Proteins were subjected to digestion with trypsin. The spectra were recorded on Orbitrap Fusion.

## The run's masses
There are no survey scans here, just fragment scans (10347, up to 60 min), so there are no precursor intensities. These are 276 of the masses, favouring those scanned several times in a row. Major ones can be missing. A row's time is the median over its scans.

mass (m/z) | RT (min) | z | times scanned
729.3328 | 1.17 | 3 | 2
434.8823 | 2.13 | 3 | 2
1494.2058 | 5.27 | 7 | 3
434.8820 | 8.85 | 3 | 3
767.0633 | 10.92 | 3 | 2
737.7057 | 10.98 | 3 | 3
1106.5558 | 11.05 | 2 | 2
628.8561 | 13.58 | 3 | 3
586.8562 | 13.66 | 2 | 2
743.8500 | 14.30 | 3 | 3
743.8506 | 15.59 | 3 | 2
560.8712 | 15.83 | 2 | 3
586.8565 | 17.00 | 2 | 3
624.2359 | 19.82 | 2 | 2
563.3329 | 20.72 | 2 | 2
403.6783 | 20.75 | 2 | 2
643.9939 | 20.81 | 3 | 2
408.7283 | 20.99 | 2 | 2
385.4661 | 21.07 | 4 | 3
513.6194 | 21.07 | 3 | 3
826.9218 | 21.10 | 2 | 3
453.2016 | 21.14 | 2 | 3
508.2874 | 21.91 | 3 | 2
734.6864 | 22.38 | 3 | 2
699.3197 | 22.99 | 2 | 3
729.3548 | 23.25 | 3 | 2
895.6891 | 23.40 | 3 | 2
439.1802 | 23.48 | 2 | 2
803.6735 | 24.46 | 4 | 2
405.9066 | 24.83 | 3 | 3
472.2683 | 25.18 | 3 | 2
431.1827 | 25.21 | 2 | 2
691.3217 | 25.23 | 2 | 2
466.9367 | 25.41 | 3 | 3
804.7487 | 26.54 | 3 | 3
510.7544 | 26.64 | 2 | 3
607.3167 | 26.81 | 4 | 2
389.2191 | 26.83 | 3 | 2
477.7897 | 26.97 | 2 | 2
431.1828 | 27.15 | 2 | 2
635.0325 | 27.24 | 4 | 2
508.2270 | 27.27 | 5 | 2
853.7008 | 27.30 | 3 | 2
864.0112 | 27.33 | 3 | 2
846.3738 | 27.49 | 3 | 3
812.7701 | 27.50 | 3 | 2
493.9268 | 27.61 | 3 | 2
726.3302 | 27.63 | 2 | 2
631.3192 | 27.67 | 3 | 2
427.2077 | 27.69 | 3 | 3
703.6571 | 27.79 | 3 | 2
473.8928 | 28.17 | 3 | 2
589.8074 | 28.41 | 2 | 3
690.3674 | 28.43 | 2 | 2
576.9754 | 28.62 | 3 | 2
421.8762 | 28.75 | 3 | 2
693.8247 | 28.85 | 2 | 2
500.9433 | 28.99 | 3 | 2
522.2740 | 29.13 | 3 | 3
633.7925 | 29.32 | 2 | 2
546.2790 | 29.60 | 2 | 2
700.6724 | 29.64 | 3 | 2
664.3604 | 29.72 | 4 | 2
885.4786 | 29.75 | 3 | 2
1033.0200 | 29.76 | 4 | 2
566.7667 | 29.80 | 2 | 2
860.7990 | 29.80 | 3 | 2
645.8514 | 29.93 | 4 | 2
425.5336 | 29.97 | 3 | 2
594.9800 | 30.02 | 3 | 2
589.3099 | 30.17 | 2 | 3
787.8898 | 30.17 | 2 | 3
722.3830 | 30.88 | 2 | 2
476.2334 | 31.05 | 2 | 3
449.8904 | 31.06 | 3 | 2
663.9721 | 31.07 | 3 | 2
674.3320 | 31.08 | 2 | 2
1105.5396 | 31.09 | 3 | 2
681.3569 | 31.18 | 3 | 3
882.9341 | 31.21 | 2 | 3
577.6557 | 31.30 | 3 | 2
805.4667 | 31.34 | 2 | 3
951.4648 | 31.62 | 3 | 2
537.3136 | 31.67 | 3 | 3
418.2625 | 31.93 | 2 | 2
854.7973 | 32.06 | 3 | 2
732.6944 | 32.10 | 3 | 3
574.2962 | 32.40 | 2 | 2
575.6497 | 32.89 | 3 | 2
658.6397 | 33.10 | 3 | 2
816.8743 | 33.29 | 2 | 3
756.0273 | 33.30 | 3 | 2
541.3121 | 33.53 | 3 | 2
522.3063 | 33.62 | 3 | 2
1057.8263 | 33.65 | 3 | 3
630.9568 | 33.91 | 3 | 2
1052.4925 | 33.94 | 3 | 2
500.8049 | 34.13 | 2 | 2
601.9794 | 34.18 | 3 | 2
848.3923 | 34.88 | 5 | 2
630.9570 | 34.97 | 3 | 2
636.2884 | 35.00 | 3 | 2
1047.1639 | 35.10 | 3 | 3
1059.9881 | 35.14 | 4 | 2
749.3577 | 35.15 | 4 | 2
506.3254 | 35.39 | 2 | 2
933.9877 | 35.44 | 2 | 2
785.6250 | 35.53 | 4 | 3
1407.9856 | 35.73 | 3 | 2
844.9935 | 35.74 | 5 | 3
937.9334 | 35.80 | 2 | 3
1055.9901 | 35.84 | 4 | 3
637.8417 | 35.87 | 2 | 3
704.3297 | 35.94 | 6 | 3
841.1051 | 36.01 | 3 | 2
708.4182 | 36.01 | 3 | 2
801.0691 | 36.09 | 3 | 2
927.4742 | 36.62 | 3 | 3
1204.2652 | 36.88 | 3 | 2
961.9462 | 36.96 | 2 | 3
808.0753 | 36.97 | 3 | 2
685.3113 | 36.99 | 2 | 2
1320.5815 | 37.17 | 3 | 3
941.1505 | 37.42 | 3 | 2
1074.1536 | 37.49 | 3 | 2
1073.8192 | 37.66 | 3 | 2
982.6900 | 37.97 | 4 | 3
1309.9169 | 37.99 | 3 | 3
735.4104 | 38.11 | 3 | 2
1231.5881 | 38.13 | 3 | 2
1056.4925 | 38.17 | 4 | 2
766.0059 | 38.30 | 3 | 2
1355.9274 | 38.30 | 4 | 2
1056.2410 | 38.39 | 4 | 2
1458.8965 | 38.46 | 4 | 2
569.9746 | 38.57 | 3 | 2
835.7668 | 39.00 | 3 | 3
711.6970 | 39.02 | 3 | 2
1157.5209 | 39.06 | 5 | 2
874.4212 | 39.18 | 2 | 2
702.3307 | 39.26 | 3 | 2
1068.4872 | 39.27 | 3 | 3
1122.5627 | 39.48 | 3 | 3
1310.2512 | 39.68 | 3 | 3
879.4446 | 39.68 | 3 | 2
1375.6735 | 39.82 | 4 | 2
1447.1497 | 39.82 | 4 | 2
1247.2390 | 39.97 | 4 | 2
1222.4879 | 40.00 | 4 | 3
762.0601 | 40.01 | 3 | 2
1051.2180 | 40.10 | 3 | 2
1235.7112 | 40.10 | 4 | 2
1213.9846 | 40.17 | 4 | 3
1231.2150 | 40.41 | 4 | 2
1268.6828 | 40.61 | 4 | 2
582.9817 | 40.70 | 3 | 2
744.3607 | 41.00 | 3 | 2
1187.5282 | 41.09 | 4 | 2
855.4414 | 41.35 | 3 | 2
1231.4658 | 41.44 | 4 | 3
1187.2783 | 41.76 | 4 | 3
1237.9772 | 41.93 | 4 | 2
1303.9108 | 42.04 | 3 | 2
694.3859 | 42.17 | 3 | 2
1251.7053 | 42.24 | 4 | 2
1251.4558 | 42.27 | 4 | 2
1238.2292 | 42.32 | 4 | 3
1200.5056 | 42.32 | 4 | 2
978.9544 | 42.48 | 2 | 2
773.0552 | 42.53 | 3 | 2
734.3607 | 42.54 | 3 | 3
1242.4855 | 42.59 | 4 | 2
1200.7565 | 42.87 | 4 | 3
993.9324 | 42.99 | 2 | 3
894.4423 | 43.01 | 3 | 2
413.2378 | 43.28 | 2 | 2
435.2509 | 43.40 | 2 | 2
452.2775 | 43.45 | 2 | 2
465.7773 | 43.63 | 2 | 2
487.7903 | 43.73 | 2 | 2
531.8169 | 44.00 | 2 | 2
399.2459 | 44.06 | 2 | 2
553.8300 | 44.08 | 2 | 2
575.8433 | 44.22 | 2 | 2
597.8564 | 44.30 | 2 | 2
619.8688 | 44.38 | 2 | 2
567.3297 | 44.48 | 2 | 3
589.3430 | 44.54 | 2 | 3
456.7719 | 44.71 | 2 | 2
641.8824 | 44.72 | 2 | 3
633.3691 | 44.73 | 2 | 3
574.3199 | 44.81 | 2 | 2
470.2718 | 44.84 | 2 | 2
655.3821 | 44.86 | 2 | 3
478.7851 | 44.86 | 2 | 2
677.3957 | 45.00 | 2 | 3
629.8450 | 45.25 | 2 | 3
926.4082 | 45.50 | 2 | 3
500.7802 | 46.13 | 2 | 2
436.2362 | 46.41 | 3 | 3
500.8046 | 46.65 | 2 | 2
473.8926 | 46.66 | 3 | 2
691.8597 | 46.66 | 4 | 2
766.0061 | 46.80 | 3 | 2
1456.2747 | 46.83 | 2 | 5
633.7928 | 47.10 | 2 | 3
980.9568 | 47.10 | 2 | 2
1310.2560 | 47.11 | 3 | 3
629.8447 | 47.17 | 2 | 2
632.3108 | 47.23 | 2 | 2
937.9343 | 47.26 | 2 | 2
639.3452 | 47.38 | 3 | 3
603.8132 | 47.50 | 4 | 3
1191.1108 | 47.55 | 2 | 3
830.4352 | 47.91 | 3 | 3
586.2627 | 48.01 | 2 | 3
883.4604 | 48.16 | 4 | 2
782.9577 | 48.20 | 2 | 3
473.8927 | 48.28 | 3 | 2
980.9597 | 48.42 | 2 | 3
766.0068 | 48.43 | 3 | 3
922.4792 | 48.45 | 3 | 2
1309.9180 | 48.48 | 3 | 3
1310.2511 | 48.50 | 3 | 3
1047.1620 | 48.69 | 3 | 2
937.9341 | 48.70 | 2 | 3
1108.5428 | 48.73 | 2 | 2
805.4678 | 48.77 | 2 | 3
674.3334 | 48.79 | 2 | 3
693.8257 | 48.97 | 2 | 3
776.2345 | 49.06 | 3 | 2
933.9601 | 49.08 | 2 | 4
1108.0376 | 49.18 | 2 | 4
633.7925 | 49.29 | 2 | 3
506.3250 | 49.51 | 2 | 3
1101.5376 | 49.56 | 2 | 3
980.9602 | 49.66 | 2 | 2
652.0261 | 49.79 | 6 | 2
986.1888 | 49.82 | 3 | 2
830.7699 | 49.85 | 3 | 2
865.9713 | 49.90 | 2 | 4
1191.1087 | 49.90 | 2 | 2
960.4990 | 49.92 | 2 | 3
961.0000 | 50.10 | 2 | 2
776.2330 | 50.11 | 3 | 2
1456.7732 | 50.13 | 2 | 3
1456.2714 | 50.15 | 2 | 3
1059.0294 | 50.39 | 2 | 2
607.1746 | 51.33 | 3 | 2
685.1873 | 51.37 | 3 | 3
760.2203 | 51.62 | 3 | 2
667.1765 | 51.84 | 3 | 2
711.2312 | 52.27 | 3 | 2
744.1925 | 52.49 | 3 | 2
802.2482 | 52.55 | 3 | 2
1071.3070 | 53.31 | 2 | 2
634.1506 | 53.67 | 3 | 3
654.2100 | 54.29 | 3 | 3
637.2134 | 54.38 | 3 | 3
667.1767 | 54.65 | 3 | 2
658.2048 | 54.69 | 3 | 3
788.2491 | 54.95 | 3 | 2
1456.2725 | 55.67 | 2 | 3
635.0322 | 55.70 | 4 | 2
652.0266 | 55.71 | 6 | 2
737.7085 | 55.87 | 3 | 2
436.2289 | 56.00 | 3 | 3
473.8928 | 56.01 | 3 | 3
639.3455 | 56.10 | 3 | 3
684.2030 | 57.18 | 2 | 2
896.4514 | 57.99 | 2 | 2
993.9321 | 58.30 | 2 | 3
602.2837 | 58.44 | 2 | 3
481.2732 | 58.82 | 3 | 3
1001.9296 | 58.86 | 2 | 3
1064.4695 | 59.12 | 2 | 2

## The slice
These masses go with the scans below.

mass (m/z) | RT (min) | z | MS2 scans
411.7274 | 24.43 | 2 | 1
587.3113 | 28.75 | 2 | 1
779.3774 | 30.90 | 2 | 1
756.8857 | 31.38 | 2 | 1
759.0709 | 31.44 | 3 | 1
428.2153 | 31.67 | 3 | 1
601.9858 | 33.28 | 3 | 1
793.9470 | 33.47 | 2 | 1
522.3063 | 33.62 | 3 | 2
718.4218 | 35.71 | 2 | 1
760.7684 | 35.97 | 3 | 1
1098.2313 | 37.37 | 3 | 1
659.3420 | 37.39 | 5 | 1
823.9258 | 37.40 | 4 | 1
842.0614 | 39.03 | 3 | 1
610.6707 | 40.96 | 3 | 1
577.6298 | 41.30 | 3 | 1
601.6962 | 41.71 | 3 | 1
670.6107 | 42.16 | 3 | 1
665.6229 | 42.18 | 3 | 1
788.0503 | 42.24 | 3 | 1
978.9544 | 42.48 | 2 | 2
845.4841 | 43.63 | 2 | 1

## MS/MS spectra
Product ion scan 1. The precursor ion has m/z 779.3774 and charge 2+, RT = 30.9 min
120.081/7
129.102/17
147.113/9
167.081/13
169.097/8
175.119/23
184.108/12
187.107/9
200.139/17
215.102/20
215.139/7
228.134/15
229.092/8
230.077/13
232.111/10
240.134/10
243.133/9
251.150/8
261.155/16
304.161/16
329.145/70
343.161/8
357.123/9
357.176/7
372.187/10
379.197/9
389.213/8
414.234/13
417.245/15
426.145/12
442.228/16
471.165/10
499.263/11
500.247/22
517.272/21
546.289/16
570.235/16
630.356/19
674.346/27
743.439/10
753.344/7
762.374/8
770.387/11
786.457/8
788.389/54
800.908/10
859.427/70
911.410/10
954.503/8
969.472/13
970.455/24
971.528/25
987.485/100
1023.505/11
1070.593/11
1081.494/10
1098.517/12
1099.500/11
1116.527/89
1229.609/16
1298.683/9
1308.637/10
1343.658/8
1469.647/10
Peak identities:
175.119,y1+ +R
304.161,y2+ +E
417.245,y3+ +L
546.289,y4+ +E
674.346,y5+ +Q
788.389,y6+ +N
859.427,y7+ +A
987.485,y8+ +Q
1116.527,y9+ +E
1229.609,y10+ +L
1343.658,y11+ +N
215.102,b2+ +VD
329.145,b3+ +N
442.228,b4+ +L
969.472,y8-H2O+
970.455,y8-NH3+
1098.517,y9-H2O+
1099.500,y9-NH3+
753.344,b7-NH3+
187.107,a2+
414.234,a4+
200.139,int. NL-CO
215.139,int. LE-CO
228.134,int. NL
230.077,int. DN
243.133,int. LE
343.161,int. DNL
357.176,int. NLE
Putative peptide: VDNLEQANQELER
Probability correct: 99%
Close rivals: none

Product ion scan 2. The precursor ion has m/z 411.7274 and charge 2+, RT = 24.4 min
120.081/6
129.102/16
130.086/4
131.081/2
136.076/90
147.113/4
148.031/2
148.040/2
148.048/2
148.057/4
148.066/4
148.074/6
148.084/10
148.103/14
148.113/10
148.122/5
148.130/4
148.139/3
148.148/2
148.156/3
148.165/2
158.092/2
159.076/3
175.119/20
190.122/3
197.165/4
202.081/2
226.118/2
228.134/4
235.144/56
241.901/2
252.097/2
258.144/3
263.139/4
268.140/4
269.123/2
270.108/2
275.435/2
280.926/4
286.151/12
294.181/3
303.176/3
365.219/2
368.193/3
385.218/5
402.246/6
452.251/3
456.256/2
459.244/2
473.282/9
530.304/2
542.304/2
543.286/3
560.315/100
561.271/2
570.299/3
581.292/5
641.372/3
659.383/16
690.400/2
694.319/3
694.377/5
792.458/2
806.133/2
Peak identities:
175.119,y1+ +R
303.176,y2+ +Q
402.246,y3+ +V
473.282,y4+ +A
560.315,y5+ +S
659.383,y6+ +V
263.139,b2+ +YV
158.092,y1-NH3+
286.151,y2-NH3+
385.218,y3-NH3+
456.256,y4-NH3+
542.304,y5-H2O+
543.286,y5-NH3+
641.372,y6-H2O+
235.144,a2+
131.081,int. SA-CO
159.076,int. SA
228.134,int. VQ
258.144,int. VSA
136.076,Imm-Y
Putative peptide: YVSAVQR
Probability correct: 98%
Close rivals: none

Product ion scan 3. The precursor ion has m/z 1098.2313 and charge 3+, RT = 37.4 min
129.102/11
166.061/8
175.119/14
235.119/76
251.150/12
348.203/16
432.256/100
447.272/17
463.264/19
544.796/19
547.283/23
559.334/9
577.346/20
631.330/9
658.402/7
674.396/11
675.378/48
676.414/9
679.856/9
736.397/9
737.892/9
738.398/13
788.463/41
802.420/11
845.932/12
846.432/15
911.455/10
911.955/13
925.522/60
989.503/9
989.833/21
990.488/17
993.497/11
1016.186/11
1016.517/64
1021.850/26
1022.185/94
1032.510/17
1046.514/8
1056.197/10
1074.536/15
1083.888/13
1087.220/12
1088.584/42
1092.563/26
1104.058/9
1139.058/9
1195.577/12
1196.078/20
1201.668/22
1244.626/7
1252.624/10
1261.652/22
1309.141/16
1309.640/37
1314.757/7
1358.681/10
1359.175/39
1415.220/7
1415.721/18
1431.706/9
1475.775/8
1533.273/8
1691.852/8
Peak identities:
175.119,y1+ +R
432.256,y4+ +GVT
547.283,y5+ +D
675.378,y6+ +K
788.463,y7+ +I
925.522,y8+ +H
463.264,y8++
1088.584,y9+ +Y
544.796,y9++
1201.668,y10+ +L
1314.757,y11+ +L
737.892,y12++ +C(+57.02)
802.420,y13++ +E
845.932,y14++ +S
911.455,y15++ +M
1016.517,y17++ +PL
1195.577,y20++ +NED
1309.141,y22++ +NL
1415.220,y24++ +LV
989.503,y25+++ +H
1021.850,y26+++ +P
577.346,b5+
676.414,b6+ +V
1261.652,b11+
631.330,b11++
679.856,b12++ +P
736.397,b13++ +L
1046.514,b18++
559.334,b5-H2O+
658.402,b6-H2O+
1244.626,b11-NH3+
1092.563,precursor-NH3+++
235.119,int. PH
251.150,int. HL
348.203,int. PHL
447.272,int. PHLV
674.396,int. PHLVNL
738.398,y12++ M+1
846.432,y14++ M+1
911.955,y15++ M+1
989.833,y25+++ M+1
1196.078,y20++ M+1
1309.640,y22++ M+1
1415.721,y24++ M+1
Putative peptide: KTPHLVNLNEDPLMSEC(+57.02)LLYHIKDGVTR
Probability correct: 99%
Close rivals: none

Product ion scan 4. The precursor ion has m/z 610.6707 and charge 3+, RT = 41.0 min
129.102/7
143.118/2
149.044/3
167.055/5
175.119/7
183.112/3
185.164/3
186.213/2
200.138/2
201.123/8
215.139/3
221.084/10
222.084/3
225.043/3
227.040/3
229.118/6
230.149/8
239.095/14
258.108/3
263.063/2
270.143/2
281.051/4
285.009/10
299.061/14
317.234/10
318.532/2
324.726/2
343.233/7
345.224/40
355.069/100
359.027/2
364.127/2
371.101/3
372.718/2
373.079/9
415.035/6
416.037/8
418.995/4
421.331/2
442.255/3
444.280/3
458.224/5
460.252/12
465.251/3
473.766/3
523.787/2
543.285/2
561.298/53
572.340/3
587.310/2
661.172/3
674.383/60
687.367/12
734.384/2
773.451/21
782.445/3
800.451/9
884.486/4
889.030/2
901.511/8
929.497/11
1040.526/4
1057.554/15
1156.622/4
Peak identities:
175.119,y1+ +R
345.224,y3+ +GL
460.252,y4+ +D
561.298,y5+ +T
674.383,y6+ +I
773.451,y7+ +V
901.511,y8+ +Q
230.149,b2+ +TK
343.233,b3+ +I
444.280,b4+ +T
572.340,b5+ +Q
687.367,b6+ +D
800.451,b7+ +L
929.497,b8+ +E
465.251,b8++
1057.554,b9+ +Q
1156.622,b10+ +V
543.285,y5-H2O+
884.486,y8-NH3+
442.255,y8-H2O++
782.445,b7-H2O+
1040.526,b9-NH3+
734.384,b13-H2O++
201.123,int. DL-CO
215.139,int. IT
229.118,int. DL
258.108,int. EQ
458.224,int. ITQD
Putative peptide: TKITQDLEQVITDGLR
Probability correct: 99%
Close rivals: none

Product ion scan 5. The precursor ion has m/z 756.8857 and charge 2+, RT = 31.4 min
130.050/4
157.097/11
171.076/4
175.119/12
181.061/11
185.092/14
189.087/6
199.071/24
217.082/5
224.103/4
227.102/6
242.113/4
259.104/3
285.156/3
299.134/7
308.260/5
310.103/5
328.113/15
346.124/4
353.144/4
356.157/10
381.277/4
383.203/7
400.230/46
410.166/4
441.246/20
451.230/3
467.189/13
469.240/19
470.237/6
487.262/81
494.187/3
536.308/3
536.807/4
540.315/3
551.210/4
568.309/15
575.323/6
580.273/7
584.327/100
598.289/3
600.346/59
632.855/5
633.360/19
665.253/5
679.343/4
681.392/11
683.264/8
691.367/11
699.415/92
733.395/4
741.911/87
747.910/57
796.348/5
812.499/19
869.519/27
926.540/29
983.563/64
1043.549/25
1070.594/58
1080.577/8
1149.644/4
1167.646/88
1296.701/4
Peak identities:
175.119,y1+ +R
400.230,y3+ +PQ
487.262,y4+ +S
600.346,y5+ +L
699.415,y6+ +V
812.499,y7+ +I
869.519,y8+ +G
926.540,y9+ +G
983.563,y10+ +G
1070.594,y11+ +S
1167.646,y12+ +P
584.327,y12++
217.082,b2+ +ES
346.124,b3+ +E
383.203,y3-NH3+
470.237,y4-NH3+
1149.644,y12-H2O+
575.323,y12-H2O++
199.071,b2-H2O+
328.113,b3-H2O+
683.264,b8-H2O+
796.348,b9-H2O+
189.087,a2+
157.097,int. PS-CO
185.092,int. PS
224.103,int. PSG-H2O
227.102,int. EP
242.113,int. PSG
259.104,int. SGGG
285.156,int. GGGI
299.134,int. PSGG
356.157,int. PSGGG
469.240,int. PSGGGI
Putative peptide: ESEPSGGGIVLSPQR
Probability correct: 99%
Close rivals: none

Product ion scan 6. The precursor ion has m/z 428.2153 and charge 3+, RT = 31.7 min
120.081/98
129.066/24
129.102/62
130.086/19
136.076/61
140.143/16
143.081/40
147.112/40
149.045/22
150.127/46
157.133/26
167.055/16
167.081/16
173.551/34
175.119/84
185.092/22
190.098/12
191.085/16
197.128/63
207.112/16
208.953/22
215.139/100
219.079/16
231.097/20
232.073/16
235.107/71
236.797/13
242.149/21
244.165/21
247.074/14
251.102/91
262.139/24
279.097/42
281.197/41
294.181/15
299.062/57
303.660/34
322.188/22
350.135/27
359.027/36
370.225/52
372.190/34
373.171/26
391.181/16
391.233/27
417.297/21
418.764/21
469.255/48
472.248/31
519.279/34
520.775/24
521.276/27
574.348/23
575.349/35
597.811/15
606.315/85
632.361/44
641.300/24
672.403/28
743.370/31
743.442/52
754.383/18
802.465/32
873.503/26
Peak identities:
147.112,y1+ +K
262.139,y2+ +D
391.181,y3+ +E
519.279,y4+ +K
632.361,y5+ +L
802.465,y7+ +AV
873.503,y8+ +A
247.074,b2+ +MD
129.102,y1-H2O+
130.086,y1-NH3+
373.171,y3-H2O+
219.079,a2+
136.076,Imm-Y
Putative peptide: MDYAAVLKEDK
Probability correct: 99%
Close rivals: none

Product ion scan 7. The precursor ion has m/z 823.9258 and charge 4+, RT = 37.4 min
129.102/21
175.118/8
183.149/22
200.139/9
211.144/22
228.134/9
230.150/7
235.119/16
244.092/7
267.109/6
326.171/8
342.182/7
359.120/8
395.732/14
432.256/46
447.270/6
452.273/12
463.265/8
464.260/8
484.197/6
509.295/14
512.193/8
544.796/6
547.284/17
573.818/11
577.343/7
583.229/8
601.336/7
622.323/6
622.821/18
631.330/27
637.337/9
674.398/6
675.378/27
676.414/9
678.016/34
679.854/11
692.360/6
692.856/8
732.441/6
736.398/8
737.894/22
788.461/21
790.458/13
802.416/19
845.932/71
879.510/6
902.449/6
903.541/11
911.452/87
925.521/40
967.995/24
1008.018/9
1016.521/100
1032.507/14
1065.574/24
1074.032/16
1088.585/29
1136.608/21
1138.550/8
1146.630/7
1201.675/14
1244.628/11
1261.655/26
The same neutral mass as scan 3, at another charge and at about the same time. Recurring here: scan 3's y9+, y9++, y10+, y12++, y13++, y14++, y15++ and y17++.
Peak identities:
175.118,y1+ +R
432.256,y4+ +GVT
547.284,y5+ +D
675.378,y6+ +K
788.461,y7+ +I
925.521,y8+ +H
463.265,y8++
1088.585,y9+ +Y
544.796,y9++
1201.675,y10+ +L
601.336,y10++
737.894,y12++ +C(+57.02)L
802.416,y13++ +E
845.932,y14++ +S
911.452,y15++ +M
967.995,y16++ +L
1016.521,y17++ +P
678.016,y17+++
1074.032,y18++ +D
1138.550,y19++ +E
230.150,b2+ +KT
464.260,b4+ +PH
577.343,b5+ +L
676.414,b6+ +V
790.458,b7+ +N
395.732,b7++
903.541,b8+ +L
452.273,b8++
509.295,b9++ +N
1146.630,b10+ +E
573.818,b10++
1261.655,b11+ +D
631.330,b11++
679.854,b12++ +P
736.398,b13++ +L
902.449,y15-H2O++
1244.628,b11-NH3+
622.323,b11-H2O++
622.821,b11-NH3++
183.149,int. PL-CO
200.139,int. NL-CO
211.144,int. PL
228.134,int. NL
235.119,int. PH
244.092,int. NE
326.171,int. DPL
342.182,int. PLM
359.120,int. NED
447.270,int. PHLV
674.398,int. PHLVNL
Putative peptide: KTPHLVNLNEDPLMSEC(+57.02)LLYHIKDGVTR
Probability correct: 99%
Close rivals: none

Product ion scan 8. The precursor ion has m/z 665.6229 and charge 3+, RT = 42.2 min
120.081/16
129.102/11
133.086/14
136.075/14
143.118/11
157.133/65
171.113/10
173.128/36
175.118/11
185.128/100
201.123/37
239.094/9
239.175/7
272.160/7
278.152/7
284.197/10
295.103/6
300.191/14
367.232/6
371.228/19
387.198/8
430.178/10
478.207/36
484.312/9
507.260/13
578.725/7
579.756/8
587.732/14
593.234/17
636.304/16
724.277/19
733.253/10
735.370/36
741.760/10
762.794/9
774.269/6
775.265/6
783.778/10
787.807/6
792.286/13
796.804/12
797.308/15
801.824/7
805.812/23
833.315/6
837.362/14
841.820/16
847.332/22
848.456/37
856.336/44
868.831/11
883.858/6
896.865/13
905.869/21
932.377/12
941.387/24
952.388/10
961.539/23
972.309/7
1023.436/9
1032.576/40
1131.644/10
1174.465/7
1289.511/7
Peak identities: no ion series assigned
Putative peptide: unknown

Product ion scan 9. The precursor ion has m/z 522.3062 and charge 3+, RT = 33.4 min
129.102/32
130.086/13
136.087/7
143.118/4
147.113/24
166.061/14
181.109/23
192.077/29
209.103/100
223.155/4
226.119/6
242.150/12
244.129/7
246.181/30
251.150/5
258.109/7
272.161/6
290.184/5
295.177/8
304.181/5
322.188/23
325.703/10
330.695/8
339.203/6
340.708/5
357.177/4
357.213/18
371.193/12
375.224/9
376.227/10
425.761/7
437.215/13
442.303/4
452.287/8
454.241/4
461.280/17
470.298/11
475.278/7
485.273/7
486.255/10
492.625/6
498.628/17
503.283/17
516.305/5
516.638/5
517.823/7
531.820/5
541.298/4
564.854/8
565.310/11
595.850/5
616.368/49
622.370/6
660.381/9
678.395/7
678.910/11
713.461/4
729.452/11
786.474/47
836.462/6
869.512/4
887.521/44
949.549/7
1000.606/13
Peak identities:
147.113,y1+ +K
246.181,y2+ +V
375.224,y3+ +E
503.283,y4+ +Q
616.368,y5+ +L
729.452,y6+ +I
786.474,y7+ +G
887.521,y8+ +T
1000.606,y9+ +L
564.854,y10++ +K
622.370,y11++ +D
678.910,y12++ +I
498.628,y13+++ +H
209.103,b2+ +AH
322.188,b3+ +I
437.215,b4+ +D
565.310,b5+ +K
678.395,b6+ +L
836.462,b8+ +TG
949.549,b9+ +I
475.278,b9++
531.820,b10++ +L
595.850,b11++ +Q
129.102,y1-H2O+
130.086,y1-NH3+
357.213,y3-H2O+
485.273,y4-H2O+
486.255,y4-NH3+
869.512,y8-H2O+
330.695,b6-H2O++
181.109,a2+
516.305,precursor-H2O+++
223.155,int. HI-CO
242.150,int. LQ
244.129,int. DK
251.150,int. HI
258.109,int. QE
272.161,int. LTG
357.177,int. QEV
371.193,int. LQE
470.298,int. IDKL
516.638,precursor-H2O+++ M+1
Putative peptide: AHIDKLTGILQEVK
Probability correct: 99%
Close rivals: none

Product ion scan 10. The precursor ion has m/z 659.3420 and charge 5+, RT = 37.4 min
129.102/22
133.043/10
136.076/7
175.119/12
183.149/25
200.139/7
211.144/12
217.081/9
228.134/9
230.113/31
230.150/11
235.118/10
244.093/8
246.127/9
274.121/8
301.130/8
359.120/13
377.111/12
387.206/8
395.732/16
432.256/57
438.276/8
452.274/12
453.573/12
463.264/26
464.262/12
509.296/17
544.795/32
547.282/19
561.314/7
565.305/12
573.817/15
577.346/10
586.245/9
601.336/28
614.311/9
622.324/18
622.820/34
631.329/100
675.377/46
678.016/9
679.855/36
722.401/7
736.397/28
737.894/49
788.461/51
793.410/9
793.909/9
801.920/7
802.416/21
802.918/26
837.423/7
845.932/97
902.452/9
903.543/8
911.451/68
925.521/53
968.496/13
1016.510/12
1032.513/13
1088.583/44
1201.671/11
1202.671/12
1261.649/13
Same neutral mass as scan 7, in a different charge state and at about the same time. The peaks in common include scan 7's y9++, y10+, y10++, y12++, y13++, y14++, y15++ and y17+++.
Peak identities:
175.119,y1+ +R
432.256,y4+ +GVT
547.282,y5+ +D
675.377,y6+ +K
788.461,y7+ +I
925.521,y8+ +H
463.264,y8++
1088.583,y9+ +Y
544.795,y9++
1201.671,y10+ +L
601.336,y10++
737.894,y12++ +C(+57.02)L
802.416,y13++ +E
845.932,y14++ +S
911.451,y15++ +M
678.016,y17+++ +PL
230.150,b2+ +KT
464.262,b4+ +PH
577.346,b5+ +L
395.732,b7++ +VN
903.543,b8+ +L
452.274,b8++
509.296,b9++ +N
573.817,b10++ +E
1261.649,b11+ +D
631.329,b11++
679.855,b12++ +P
453.573,b12+++
736.397,b13++ +L
801.920,b14++ +M
793.909,y13-NH3++
837.423,y14-NH3++
902.452,y15-H2O++
565.305,b10-NH3++
622.324,b11-H2O++
622.820,b11-NH3++
793.410,b14-NH3++
183.149,int. PL-CO
200.139,int. NL-CO
211.144,int. PL
217.081,int. SE
228.134,int. NL
235.118,int. PH
244.093,int. NE
246.127,int. C(+57.02)L-CO
274.121,int. C(+57.02)L
301.130,int. YH
359.120,int. NED
377.111,int. SEC(+57.02)
387.206,int. C(+57.02)LL
561.314,int. PHLVN
133.043,Imm-C(cam)
136.076,Imm-Y
802.918,y13++ M+1
1202.671,y10+ M+1
Putative peptide: KTPHLVNLNEDPLMSEC(+57.02)LLYHIKDGVTR
Probability correct: 99%
Close rivals: none

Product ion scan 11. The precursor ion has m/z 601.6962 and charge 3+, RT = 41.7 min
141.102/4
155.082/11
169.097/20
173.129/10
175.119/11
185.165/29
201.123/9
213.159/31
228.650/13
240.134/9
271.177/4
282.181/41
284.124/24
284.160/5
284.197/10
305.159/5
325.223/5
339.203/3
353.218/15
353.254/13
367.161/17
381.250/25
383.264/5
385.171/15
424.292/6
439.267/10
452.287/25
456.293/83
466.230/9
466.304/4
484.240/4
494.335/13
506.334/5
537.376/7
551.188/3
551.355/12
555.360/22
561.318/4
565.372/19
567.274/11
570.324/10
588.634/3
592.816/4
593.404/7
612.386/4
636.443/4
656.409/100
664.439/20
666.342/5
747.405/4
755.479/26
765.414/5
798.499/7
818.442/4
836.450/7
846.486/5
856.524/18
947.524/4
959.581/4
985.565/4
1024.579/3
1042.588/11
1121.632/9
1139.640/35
Peak identities:
175.119,y1+ +R
456.293,y4+ +PAL
228.650,y4++
555.360,y5+ +V
656.409,y6+ +T
755.479,y7+ +V
856.524,y8+ +T
985.565,y9+ +E
1042.588,y10+ +G
1139.640,y11+ +P
570.324,y11++
213.159,b2+ +IV
284.197,b3+ +A
381.250,b4+ +P
452.287,b5+ +A
565.372,b6+ +L
664.439,b7+ +V
271.177,y2-NH3+
439.267,y4-NH3+
1024.579,y10-H2O+
1121.632,y11-H2O+
561.318,y11-H2O++
185.165,a2+
353.254,a4+
424.292,a5+
537.376,a6+
636.443,a7+
141.102,int. AP-CO
155.082,int. PG
169.097,int. AP
173.129,int. TV-CO
201.123,int. TV
240.134,int. APA
282.181,int. PAL
284.124,int. PGE
339.203,int. VAPA
353.218,int. APAL
385.171,int. PGET
484.240,int. PGETV
Putative peptide: IVAPALVPGETVTVPALR
Probability correct: 99%
Close rivals: none

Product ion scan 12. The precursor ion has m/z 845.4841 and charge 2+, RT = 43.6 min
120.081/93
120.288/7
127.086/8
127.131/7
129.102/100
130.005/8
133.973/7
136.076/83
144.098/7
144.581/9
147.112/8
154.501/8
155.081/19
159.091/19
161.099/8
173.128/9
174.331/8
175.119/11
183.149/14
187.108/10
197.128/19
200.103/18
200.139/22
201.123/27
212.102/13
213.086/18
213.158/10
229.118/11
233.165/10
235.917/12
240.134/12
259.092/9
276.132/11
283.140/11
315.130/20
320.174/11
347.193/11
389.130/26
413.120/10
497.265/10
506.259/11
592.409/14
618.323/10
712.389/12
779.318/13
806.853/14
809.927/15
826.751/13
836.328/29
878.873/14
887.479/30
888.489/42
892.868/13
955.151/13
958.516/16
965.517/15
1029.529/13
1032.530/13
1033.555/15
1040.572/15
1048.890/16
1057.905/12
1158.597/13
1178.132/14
Peak identities: no ion series assigned
Putative peptide: not identified

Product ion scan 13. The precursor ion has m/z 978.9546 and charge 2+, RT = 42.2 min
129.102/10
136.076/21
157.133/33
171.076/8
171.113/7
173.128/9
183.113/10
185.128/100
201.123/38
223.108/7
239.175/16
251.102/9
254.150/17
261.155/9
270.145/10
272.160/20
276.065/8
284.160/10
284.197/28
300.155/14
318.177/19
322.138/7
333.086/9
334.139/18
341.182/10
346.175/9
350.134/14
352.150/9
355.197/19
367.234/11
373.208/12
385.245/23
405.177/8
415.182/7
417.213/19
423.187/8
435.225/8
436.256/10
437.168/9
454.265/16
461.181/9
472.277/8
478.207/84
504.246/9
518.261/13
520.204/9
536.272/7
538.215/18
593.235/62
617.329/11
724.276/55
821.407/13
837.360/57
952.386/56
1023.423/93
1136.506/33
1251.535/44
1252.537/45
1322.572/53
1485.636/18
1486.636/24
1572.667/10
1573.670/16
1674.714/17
Peak identities:
261.155,y2+ +NK
318.177,y3+ +G
478.207,y4+ +C(+57.02)
593.235,y5+ +D
724.276,y6+ +M
837.360,y7+ +L
952.386,y8+ +D
1023.423,y9+ +A
1136.506,y10+ +I
1251.535,y11+ +D
1322.572,y12+ +A
1485.636,y13+ +Y
1572.667,y14+ +S
185.128,b2+ +LA
284.197,b3+ +V
385.245,b4+ +T
472.277,b5+ +S
821.407,b8+ +YAD
129.102,y1-H2O+
461.181,y4-NH3+
367.234,b4-H2O+
454.265,b5-H2O+
617.329,b6-H2O+
157.133,a2+
171.113,int. AV
173.128,int. VT-CO
183.113,int. VT-H2O
201.123,int. VT
223.108,int. SY-CO
251.102,int. SY
254.150,int. AVT-H2O
272.160,int. AVT
276.065,int. DC(+57.02)
300.155,int. ADI
322.138,int. SYA
333.086,int. DC(+57.02)G
334.139,int. TSY-H2O
350.134,int. YAD
352.150,int. TSY
415.182,int. DIAD
423.187,int. TSYA
437.168,int. SYAD
136.076,Imm-Y
1252.537,y11+ M+1
1486.636,y13+ M+1
1573.670,y14+ M+1
Putative peptide: LAVTSYADIADLMDC(+57.02)GNK
Probability correct: 99%
Close rivals: none

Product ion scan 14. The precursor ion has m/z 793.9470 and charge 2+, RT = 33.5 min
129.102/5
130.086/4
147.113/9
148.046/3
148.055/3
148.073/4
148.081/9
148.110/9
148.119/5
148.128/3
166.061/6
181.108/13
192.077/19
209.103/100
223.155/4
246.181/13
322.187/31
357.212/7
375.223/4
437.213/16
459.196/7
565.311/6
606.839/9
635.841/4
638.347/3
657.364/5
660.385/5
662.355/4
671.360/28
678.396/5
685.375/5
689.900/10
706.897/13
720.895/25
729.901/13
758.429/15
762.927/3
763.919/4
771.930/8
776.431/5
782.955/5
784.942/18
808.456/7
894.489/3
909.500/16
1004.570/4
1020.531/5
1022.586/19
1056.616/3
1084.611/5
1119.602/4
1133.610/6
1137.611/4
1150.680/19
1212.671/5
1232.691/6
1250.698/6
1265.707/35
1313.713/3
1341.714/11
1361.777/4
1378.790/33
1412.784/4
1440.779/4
Peak identities: no ion series assigned
Putative peptide: none found

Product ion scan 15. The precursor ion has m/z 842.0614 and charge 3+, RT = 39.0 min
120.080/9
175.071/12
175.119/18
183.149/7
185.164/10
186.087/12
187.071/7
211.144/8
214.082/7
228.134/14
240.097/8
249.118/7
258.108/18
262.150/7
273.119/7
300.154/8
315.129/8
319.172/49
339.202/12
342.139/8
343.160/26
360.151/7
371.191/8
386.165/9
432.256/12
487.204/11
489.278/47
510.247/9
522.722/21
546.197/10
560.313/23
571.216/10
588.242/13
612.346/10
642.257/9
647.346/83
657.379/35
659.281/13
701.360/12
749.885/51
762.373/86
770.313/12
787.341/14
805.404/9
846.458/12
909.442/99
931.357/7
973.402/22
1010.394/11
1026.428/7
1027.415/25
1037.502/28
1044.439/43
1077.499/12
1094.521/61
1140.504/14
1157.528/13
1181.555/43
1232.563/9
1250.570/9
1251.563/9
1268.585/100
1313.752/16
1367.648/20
Peak identities:
175.119,y1+ +R
262.150,y2+ +S
319.172,y3+ +G
432.256,y4+ +I
489.278,y5+ +G
560.313,y6+ +A
647.346,y7+ +S
762.373,y8+ +D
909.442,y9+ +F
1037.502,y10+ +Q
1094.521,y11+ +G
1181.555,y12+ +S
1268.585,y13+ +S
1367.648,y14+ +V
228.134,b2+ +IN
343.160,b3+ +D
588.242,b5+ +MN
659.281,b6+ +A
787.341,b7+ +Q
973.402,b9+ +AD
1044.439,b10+ +A
1157.528,b11+ +L
510.247,y10-H2O++
1077.499,y11-NH3+
1250.570,y13-H2O+
1251.563,y13-NH3+
571.216,b5-NH3+
642.257,b6-NH3+
770.313,b7-NH3+
1026.428,b10-H2O+
1027.415,b10-NH3+
1140.504,b11-NH3+
175.071,int. SS
186.087,int. NA
187.071,int. AD
258.108,int. ADA
273.119,int. SGQ
300.154,int. DAL
315.129,int. QAD
360.151,int. SSGQ
371.191,int. ADAL
386.165,int. AQAD
120.080,Imm-F
Putative peptide: INDMNAQADALVSSGQFDSAGIGSR
Probability correct: 99%
Close rivals: none

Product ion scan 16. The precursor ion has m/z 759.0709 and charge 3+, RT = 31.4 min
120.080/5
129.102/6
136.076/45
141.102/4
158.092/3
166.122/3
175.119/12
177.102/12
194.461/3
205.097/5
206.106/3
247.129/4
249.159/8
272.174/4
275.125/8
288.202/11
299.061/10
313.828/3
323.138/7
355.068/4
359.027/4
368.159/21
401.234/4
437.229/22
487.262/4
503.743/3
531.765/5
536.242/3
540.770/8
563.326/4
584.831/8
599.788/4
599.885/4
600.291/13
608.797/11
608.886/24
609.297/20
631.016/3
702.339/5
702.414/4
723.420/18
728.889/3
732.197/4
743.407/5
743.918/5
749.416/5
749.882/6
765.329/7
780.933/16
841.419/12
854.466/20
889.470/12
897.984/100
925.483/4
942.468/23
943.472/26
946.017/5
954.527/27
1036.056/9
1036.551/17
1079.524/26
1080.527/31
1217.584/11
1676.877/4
Peak identities:
175.119,y1+ +R
288.202,y2+ +L
608.886,y10++
723.420,y12++ +ND
780.933,y13++ +D
854.466,y14++ +F
897.984,y15++ +S
954.527,y16++ +I
1036.056,y17++ +Y
205.097,b2+ +GF
368.159,b3+ +Y
158.092,y1-NH3+
889.470,y15-NH3++
946.017,y16-NH3++
177.102,a2+
120.080,Imm-F
136.076,Imm-Y
1036.551,y17++ M+1
Putative peptide: GFYISFDNDQPKRPKPPLR
Probability correct: 99%
Close rivals: none

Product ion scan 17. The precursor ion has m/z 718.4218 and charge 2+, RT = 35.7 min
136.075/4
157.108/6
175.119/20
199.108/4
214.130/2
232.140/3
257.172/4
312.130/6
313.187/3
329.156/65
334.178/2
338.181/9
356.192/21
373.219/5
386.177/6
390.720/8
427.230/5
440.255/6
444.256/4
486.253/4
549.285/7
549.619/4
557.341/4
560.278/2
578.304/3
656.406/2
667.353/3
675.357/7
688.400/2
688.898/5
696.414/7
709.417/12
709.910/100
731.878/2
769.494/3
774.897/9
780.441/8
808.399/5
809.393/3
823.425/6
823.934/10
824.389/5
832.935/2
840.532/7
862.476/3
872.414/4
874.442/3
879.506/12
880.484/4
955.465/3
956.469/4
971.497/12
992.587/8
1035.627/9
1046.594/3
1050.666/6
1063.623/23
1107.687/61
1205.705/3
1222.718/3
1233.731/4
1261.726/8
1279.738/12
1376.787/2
Peak identities:
175.119,y1+ +R
373.219,y3+ +PT
444.256,y4+ +A
557.341,y5+ +L
656.406,y6+ +V
769.494,y7+ +L
840.532,y8+ +A
1050.666,y10+ +PI
1107.687,y11+ +G
1222.718,y12+ +D
1279.738,y13+ +G
214.130,b2+ +RG
329.156,b3+ +D
386.177,b4+ +G
667.353,b7+ +PIA
334.178,b7++
780.441,b8+ +L
390.720,b8++
879.506,b9+ +V
440.255,b9++
992.587,b10+ +L
1063.623,b11+ +A
1261.726,b13+ +PT
157.108,y1-H2O+
356.192,y3-NH3+
427.230,y4-NH3+
312.130,b3-NH3+
578.304,b6-H2O+
862.476,b9-NH3+
1046.594,b11-NH3+
1035.627,a11+
1233.731,a13+
709.417,precursor-H2O++
709.910,precursor-NH3++
199.108,int. PT
Putative peptide: RGDGPIALVLAPTR
Probability correct: 99%
Close rivals: none

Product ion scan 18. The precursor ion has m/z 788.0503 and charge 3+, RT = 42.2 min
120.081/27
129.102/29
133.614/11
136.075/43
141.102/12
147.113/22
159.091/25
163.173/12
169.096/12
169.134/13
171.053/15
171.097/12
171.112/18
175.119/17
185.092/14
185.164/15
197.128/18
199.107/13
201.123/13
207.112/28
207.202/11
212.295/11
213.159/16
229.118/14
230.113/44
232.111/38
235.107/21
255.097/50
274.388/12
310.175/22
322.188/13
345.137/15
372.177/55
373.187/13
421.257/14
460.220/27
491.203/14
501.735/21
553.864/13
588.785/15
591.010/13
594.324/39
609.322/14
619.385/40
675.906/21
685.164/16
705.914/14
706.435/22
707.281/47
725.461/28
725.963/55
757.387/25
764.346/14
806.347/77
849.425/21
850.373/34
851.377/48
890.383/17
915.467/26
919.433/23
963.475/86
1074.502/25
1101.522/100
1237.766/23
Peak identities:
147.113,y1+ +K
310.175,y2+ +Y
594.324,y5+ +GQV
757.387,y6+ +Y
1101.522,y10+
707.281,b6+
806.347,b7+ +V
919.433,b8+ +I
129.102,y1-H2O+
232.111,a2+
120.081,Imm-F
136.075,Imm-Y
Putative peptide: C(+57.02)VDGFQVITQIGEGTYGQVYK
Probability correct: 90%
Close rivals: none

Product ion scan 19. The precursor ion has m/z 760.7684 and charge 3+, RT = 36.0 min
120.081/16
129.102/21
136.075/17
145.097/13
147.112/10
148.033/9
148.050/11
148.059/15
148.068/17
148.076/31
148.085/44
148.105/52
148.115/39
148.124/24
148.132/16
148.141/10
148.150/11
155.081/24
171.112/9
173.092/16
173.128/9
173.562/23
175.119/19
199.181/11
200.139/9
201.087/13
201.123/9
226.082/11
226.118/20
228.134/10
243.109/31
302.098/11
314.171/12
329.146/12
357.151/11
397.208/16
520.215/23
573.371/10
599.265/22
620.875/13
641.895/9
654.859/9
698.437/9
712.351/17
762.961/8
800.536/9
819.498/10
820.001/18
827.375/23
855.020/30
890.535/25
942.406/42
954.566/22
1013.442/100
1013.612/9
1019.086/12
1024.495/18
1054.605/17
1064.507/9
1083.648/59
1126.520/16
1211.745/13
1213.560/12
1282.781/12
Peak identities:
175.119,y1+ +R
573.371,y5+
800.536,y7+ +KV
1083.648,y10+ +PAD
1211.745,y11+ +K
1282.781,y12+ +A
641.895,y12++
698.437,y13++ +L
762.961,y14++ +E
819.498,y15++ +L
855.020,y16++ +A
890.535,y17++ +A
954.566,y18++ +Q
1019.086,y19++ +E
1054.605,y20++ +A
173.092,b2+ +AT
155.081,b2-H2O+
226.118,b3-H2O+
145.097,a2+
314.171,int. ALE
329.146,int. AEQ
820.001,y15++ M+1
Putative peptide: ATAEQAALELAKPADKVSVLVR
Probability correct: 99%
Close rivals: none

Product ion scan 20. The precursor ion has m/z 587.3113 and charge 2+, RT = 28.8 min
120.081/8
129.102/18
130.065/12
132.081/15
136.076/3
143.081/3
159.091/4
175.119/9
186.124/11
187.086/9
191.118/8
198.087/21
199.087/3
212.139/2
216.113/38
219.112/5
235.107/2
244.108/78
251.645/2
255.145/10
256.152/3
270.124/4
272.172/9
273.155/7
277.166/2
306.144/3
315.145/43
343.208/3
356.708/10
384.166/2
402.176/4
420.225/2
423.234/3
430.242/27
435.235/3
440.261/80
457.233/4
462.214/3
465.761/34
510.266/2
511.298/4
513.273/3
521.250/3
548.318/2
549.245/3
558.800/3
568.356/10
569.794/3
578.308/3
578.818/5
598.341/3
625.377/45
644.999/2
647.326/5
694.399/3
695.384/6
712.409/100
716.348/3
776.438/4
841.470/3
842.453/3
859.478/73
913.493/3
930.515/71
Peak identities:
175.119,y1+ +R
272.172,y2+ +P
343.208,y3+ +A
440.261,y4+ +P
568.356,y5+ +K
625.377,y6+ +G
712.409,y7+ +S
356.708,y7++
859.478,y8+ +F
430.242,y8++
930.515,y9+ +A
465.761,y9++
558.800,y10++ +W
244.108,b2+ +GW
315.145,b3+ +A
462.214,b4+ +F
549.245,b5+ +S
255.145,y2-NH3+
423.234,y4-NH3+
694.399,y7-H2O+
695.384,y7-NH3+
841.470,y8-H2O+
842.453,y8-NH3+
913.493,y9-NH3+
716.348,b7-H2O+
216.113,a2+
521.250,a5+
578.308,precursor-H2O++
186.124,int. GK
191.118,int. AF-CO
219.112,int. AF
235.107,int. FS
273.155,int. SGK
306.144,int. AFS
420.225,int. FSGK
120.081,Imm-F
159.091,Imm-W
Putative peptide: GWAFSGKPAPR
Probability correct: 99%
Close rivals: none

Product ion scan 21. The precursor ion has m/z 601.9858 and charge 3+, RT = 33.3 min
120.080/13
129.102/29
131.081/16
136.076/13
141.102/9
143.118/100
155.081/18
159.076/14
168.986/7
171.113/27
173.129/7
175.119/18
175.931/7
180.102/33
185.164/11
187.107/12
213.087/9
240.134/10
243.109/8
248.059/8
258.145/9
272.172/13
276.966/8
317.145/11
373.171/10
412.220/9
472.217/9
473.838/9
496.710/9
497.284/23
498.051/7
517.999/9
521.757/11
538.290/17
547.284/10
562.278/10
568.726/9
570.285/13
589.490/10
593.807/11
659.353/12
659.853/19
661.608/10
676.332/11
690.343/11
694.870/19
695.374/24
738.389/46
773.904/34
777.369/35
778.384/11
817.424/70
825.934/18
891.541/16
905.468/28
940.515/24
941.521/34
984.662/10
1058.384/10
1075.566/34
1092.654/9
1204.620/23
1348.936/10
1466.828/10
Peak identities:
175.119,y1+ +R
547.284,y5+
676.332,y6+ +E
777.369,y7+ +T
905.468,y8+ +K
1075.566,y10+ +GL
538.290,y10++
1204.620,y11+ +E
659.353,y12++ +L
694.870,y13++ +A
738.389,y14++ +S
773.904,y15++ +A
817.424,y16++ +S
171.113,b2+ +GL
258.145,b3+ +S
593.807,y11-H2O++
240.134,b3-H2O+
143.118,a2+
131.081,int. SA-CO
159.076,int. SA
187.107,int. SV
317.145,int. SASA
373.171,int. EGSV
695.374,y13++ M+1
Putative peptide: GLSASALEGLKTEEGSVR
Probability correct: 99%
Close rivals: none

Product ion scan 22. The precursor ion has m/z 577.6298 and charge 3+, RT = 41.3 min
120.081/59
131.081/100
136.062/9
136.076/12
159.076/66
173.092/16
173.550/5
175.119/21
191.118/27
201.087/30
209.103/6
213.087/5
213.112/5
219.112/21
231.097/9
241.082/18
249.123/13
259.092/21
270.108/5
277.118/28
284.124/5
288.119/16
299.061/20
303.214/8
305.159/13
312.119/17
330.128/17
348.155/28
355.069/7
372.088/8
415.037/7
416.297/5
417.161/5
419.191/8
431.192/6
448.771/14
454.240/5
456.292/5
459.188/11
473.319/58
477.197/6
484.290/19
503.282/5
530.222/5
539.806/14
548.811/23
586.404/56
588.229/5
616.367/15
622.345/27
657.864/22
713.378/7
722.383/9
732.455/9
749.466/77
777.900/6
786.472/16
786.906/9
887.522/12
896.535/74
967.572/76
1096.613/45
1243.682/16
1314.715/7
Peak identities:
175.119,y1+ +R
303.214,y2+ +K
416.297,y3+ +L
473.319,y4+ +G
586.404,y5+ +L
749.466,y6+ +Y
896.535,y7+ +F
448.771,y7++
967.572,y8+ +A
484.290,y8++
1096.613,y9+ +E
548.811,y9++
1243.682,y10+ +F
622.345,y10++
1314.715,y11+ +A
657.864,y11++
722.383,y12++ +E
786.906,y13++ +E
159.076,b2+ +SA
288.119,b3+ +E
417.161,b4+ +E
456.292,y4-NH3+
539.806,y9-H2O++
713.378,y12-H2O++
777.900,y13-H2O++
270.108,b3-H2O+
131.081,a2+
173.092,int. AE-CO
191.118,int. AF-CO
201.087,int. AE
219.112,int. AF
231.097,int. EE-CO
241.082,int. EE-H2O
249.123,int. FE-CO
259.092,int. EE
277.118,int. FE
312.119,int. AEE-H2O
330.128,int. AEE
348.155,int. EAF
419.191,int. AFEA
477.197,int. EEAF
120.081,Imm-F
136.076,Imm-Y
Putative peptide: SAEEAFEAFYLGLKR
Probability correct: 99%
Close rivals: none

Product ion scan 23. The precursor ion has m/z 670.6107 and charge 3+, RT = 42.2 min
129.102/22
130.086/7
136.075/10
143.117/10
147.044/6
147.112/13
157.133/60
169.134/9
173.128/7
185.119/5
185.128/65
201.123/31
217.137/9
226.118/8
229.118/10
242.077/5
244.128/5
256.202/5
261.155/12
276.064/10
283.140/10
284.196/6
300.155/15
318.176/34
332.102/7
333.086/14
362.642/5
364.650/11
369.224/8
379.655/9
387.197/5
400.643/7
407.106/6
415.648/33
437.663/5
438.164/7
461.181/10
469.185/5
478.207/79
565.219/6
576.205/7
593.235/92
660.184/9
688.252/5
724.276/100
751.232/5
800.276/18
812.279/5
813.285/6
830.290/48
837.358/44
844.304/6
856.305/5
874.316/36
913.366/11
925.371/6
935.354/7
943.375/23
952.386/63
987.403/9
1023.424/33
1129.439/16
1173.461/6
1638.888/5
Against scan 13, the neutral mass is about 52.92 Da heavier. The peaks in common include that scan's y2+, y3+, y4+, y5+, y6+, y7+, y8+ and y9+. Moved by the same mass: scan 13's b8+ to 874.316.
Peak identities:
147.112,y1+ +K
261.155,y2+ +N
318.176,y3+ +G
478.207,y4+ +C(+57.02)
593.235,y5+ +D
724.276,y6+ +M
362.642,y6++
837.358,y7+ +L
952.386,y8+ +D
1023.424,y9+ +A
688.252,y12++ +AD(+52.91)I
813.285,y14++ +SY
185.128,b2+ +LA
284.196,b3+ +V
874.316,b8+
987.403,b9+ +I
1173.461,b11+ +AD
129.102,y1-H2O+
130.086,y1-NH3+
244.128,y2-NH3+
461.181,y4-NH3+
576.205,y5-NH3+
935.354,y8-NH3+
856.305,b8-H2O+
157.133,a2+
256.202,a3+
173.128,int. VT-CO
201.123,int. VT
229.118,int. DL
276.064,int. DC(+57.02)
300.155,int. IAD
332.102,int. C(+57.02)GN
333.086,int. DC(+57.02)G
407.106,int. MDC(+57.02)
136.075,Imm-Y
Putative peptide: LAVTSYADIADLMDC(+57.02)GNK and an iron(III) ion in place of three protons (+52.911 Da), position not fixed by the fragments
Probability correct: 90%
Close rivals: none

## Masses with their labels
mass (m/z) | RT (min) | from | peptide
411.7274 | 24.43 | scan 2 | YVSAVQR
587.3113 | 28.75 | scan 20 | GWAFSGKPAPR
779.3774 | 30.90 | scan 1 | VDNLEQANQELER
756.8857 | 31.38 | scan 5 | ESEPSGGGIVLSPQR
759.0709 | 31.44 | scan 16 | GFYISFDNDQPKRPKPPLR
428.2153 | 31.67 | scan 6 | MDYAAVLKEDK
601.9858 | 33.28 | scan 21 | GLSASALEGLKTEEGSVR
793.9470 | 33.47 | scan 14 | not assigned
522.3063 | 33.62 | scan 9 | AHIDKLTGILQEVK
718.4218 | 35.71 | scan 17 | RGDGPIALVLAPTR
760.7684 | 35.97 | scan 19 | ATAEQAALELAKPADKVSVLVR
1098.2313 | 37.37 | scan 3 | KTPHLVNLNEDPLMSEC(+57.02)LLYHIKDGVTR
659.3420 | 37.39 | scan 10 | KTPHLVNLNEDPLMSEC(+57.02)LLYHIKDGVTR
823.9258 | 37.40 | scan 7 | KTPHLVNLNEDPLMSEC(+57.02)LLYHIKDGVTR
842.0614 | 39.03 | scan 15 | INDMNAQADALVSSGQFDSAGIGSR
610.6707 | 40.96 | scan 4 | TKITQDLEQVITDGLR
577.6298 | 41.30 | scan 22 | SAEEAFEAFYLGLKR
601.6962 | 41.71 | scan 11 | IVAPALVPGETVTVPALR
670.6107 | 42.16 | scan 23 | LAVTSYADIADLMDC(+57.02)GNK and an iron(III) ion in place of three protons (+52.911 Da), position not fixed by the fragments
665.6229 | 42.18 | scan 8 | not assigned
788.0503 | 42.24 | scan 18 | C(+57.02)VDGFQVITQIGEGTYGQVYK
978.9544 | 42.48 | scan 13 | LAVTSYADIADLMDC(+57.02)GNK
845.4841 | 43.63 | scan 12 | not assigned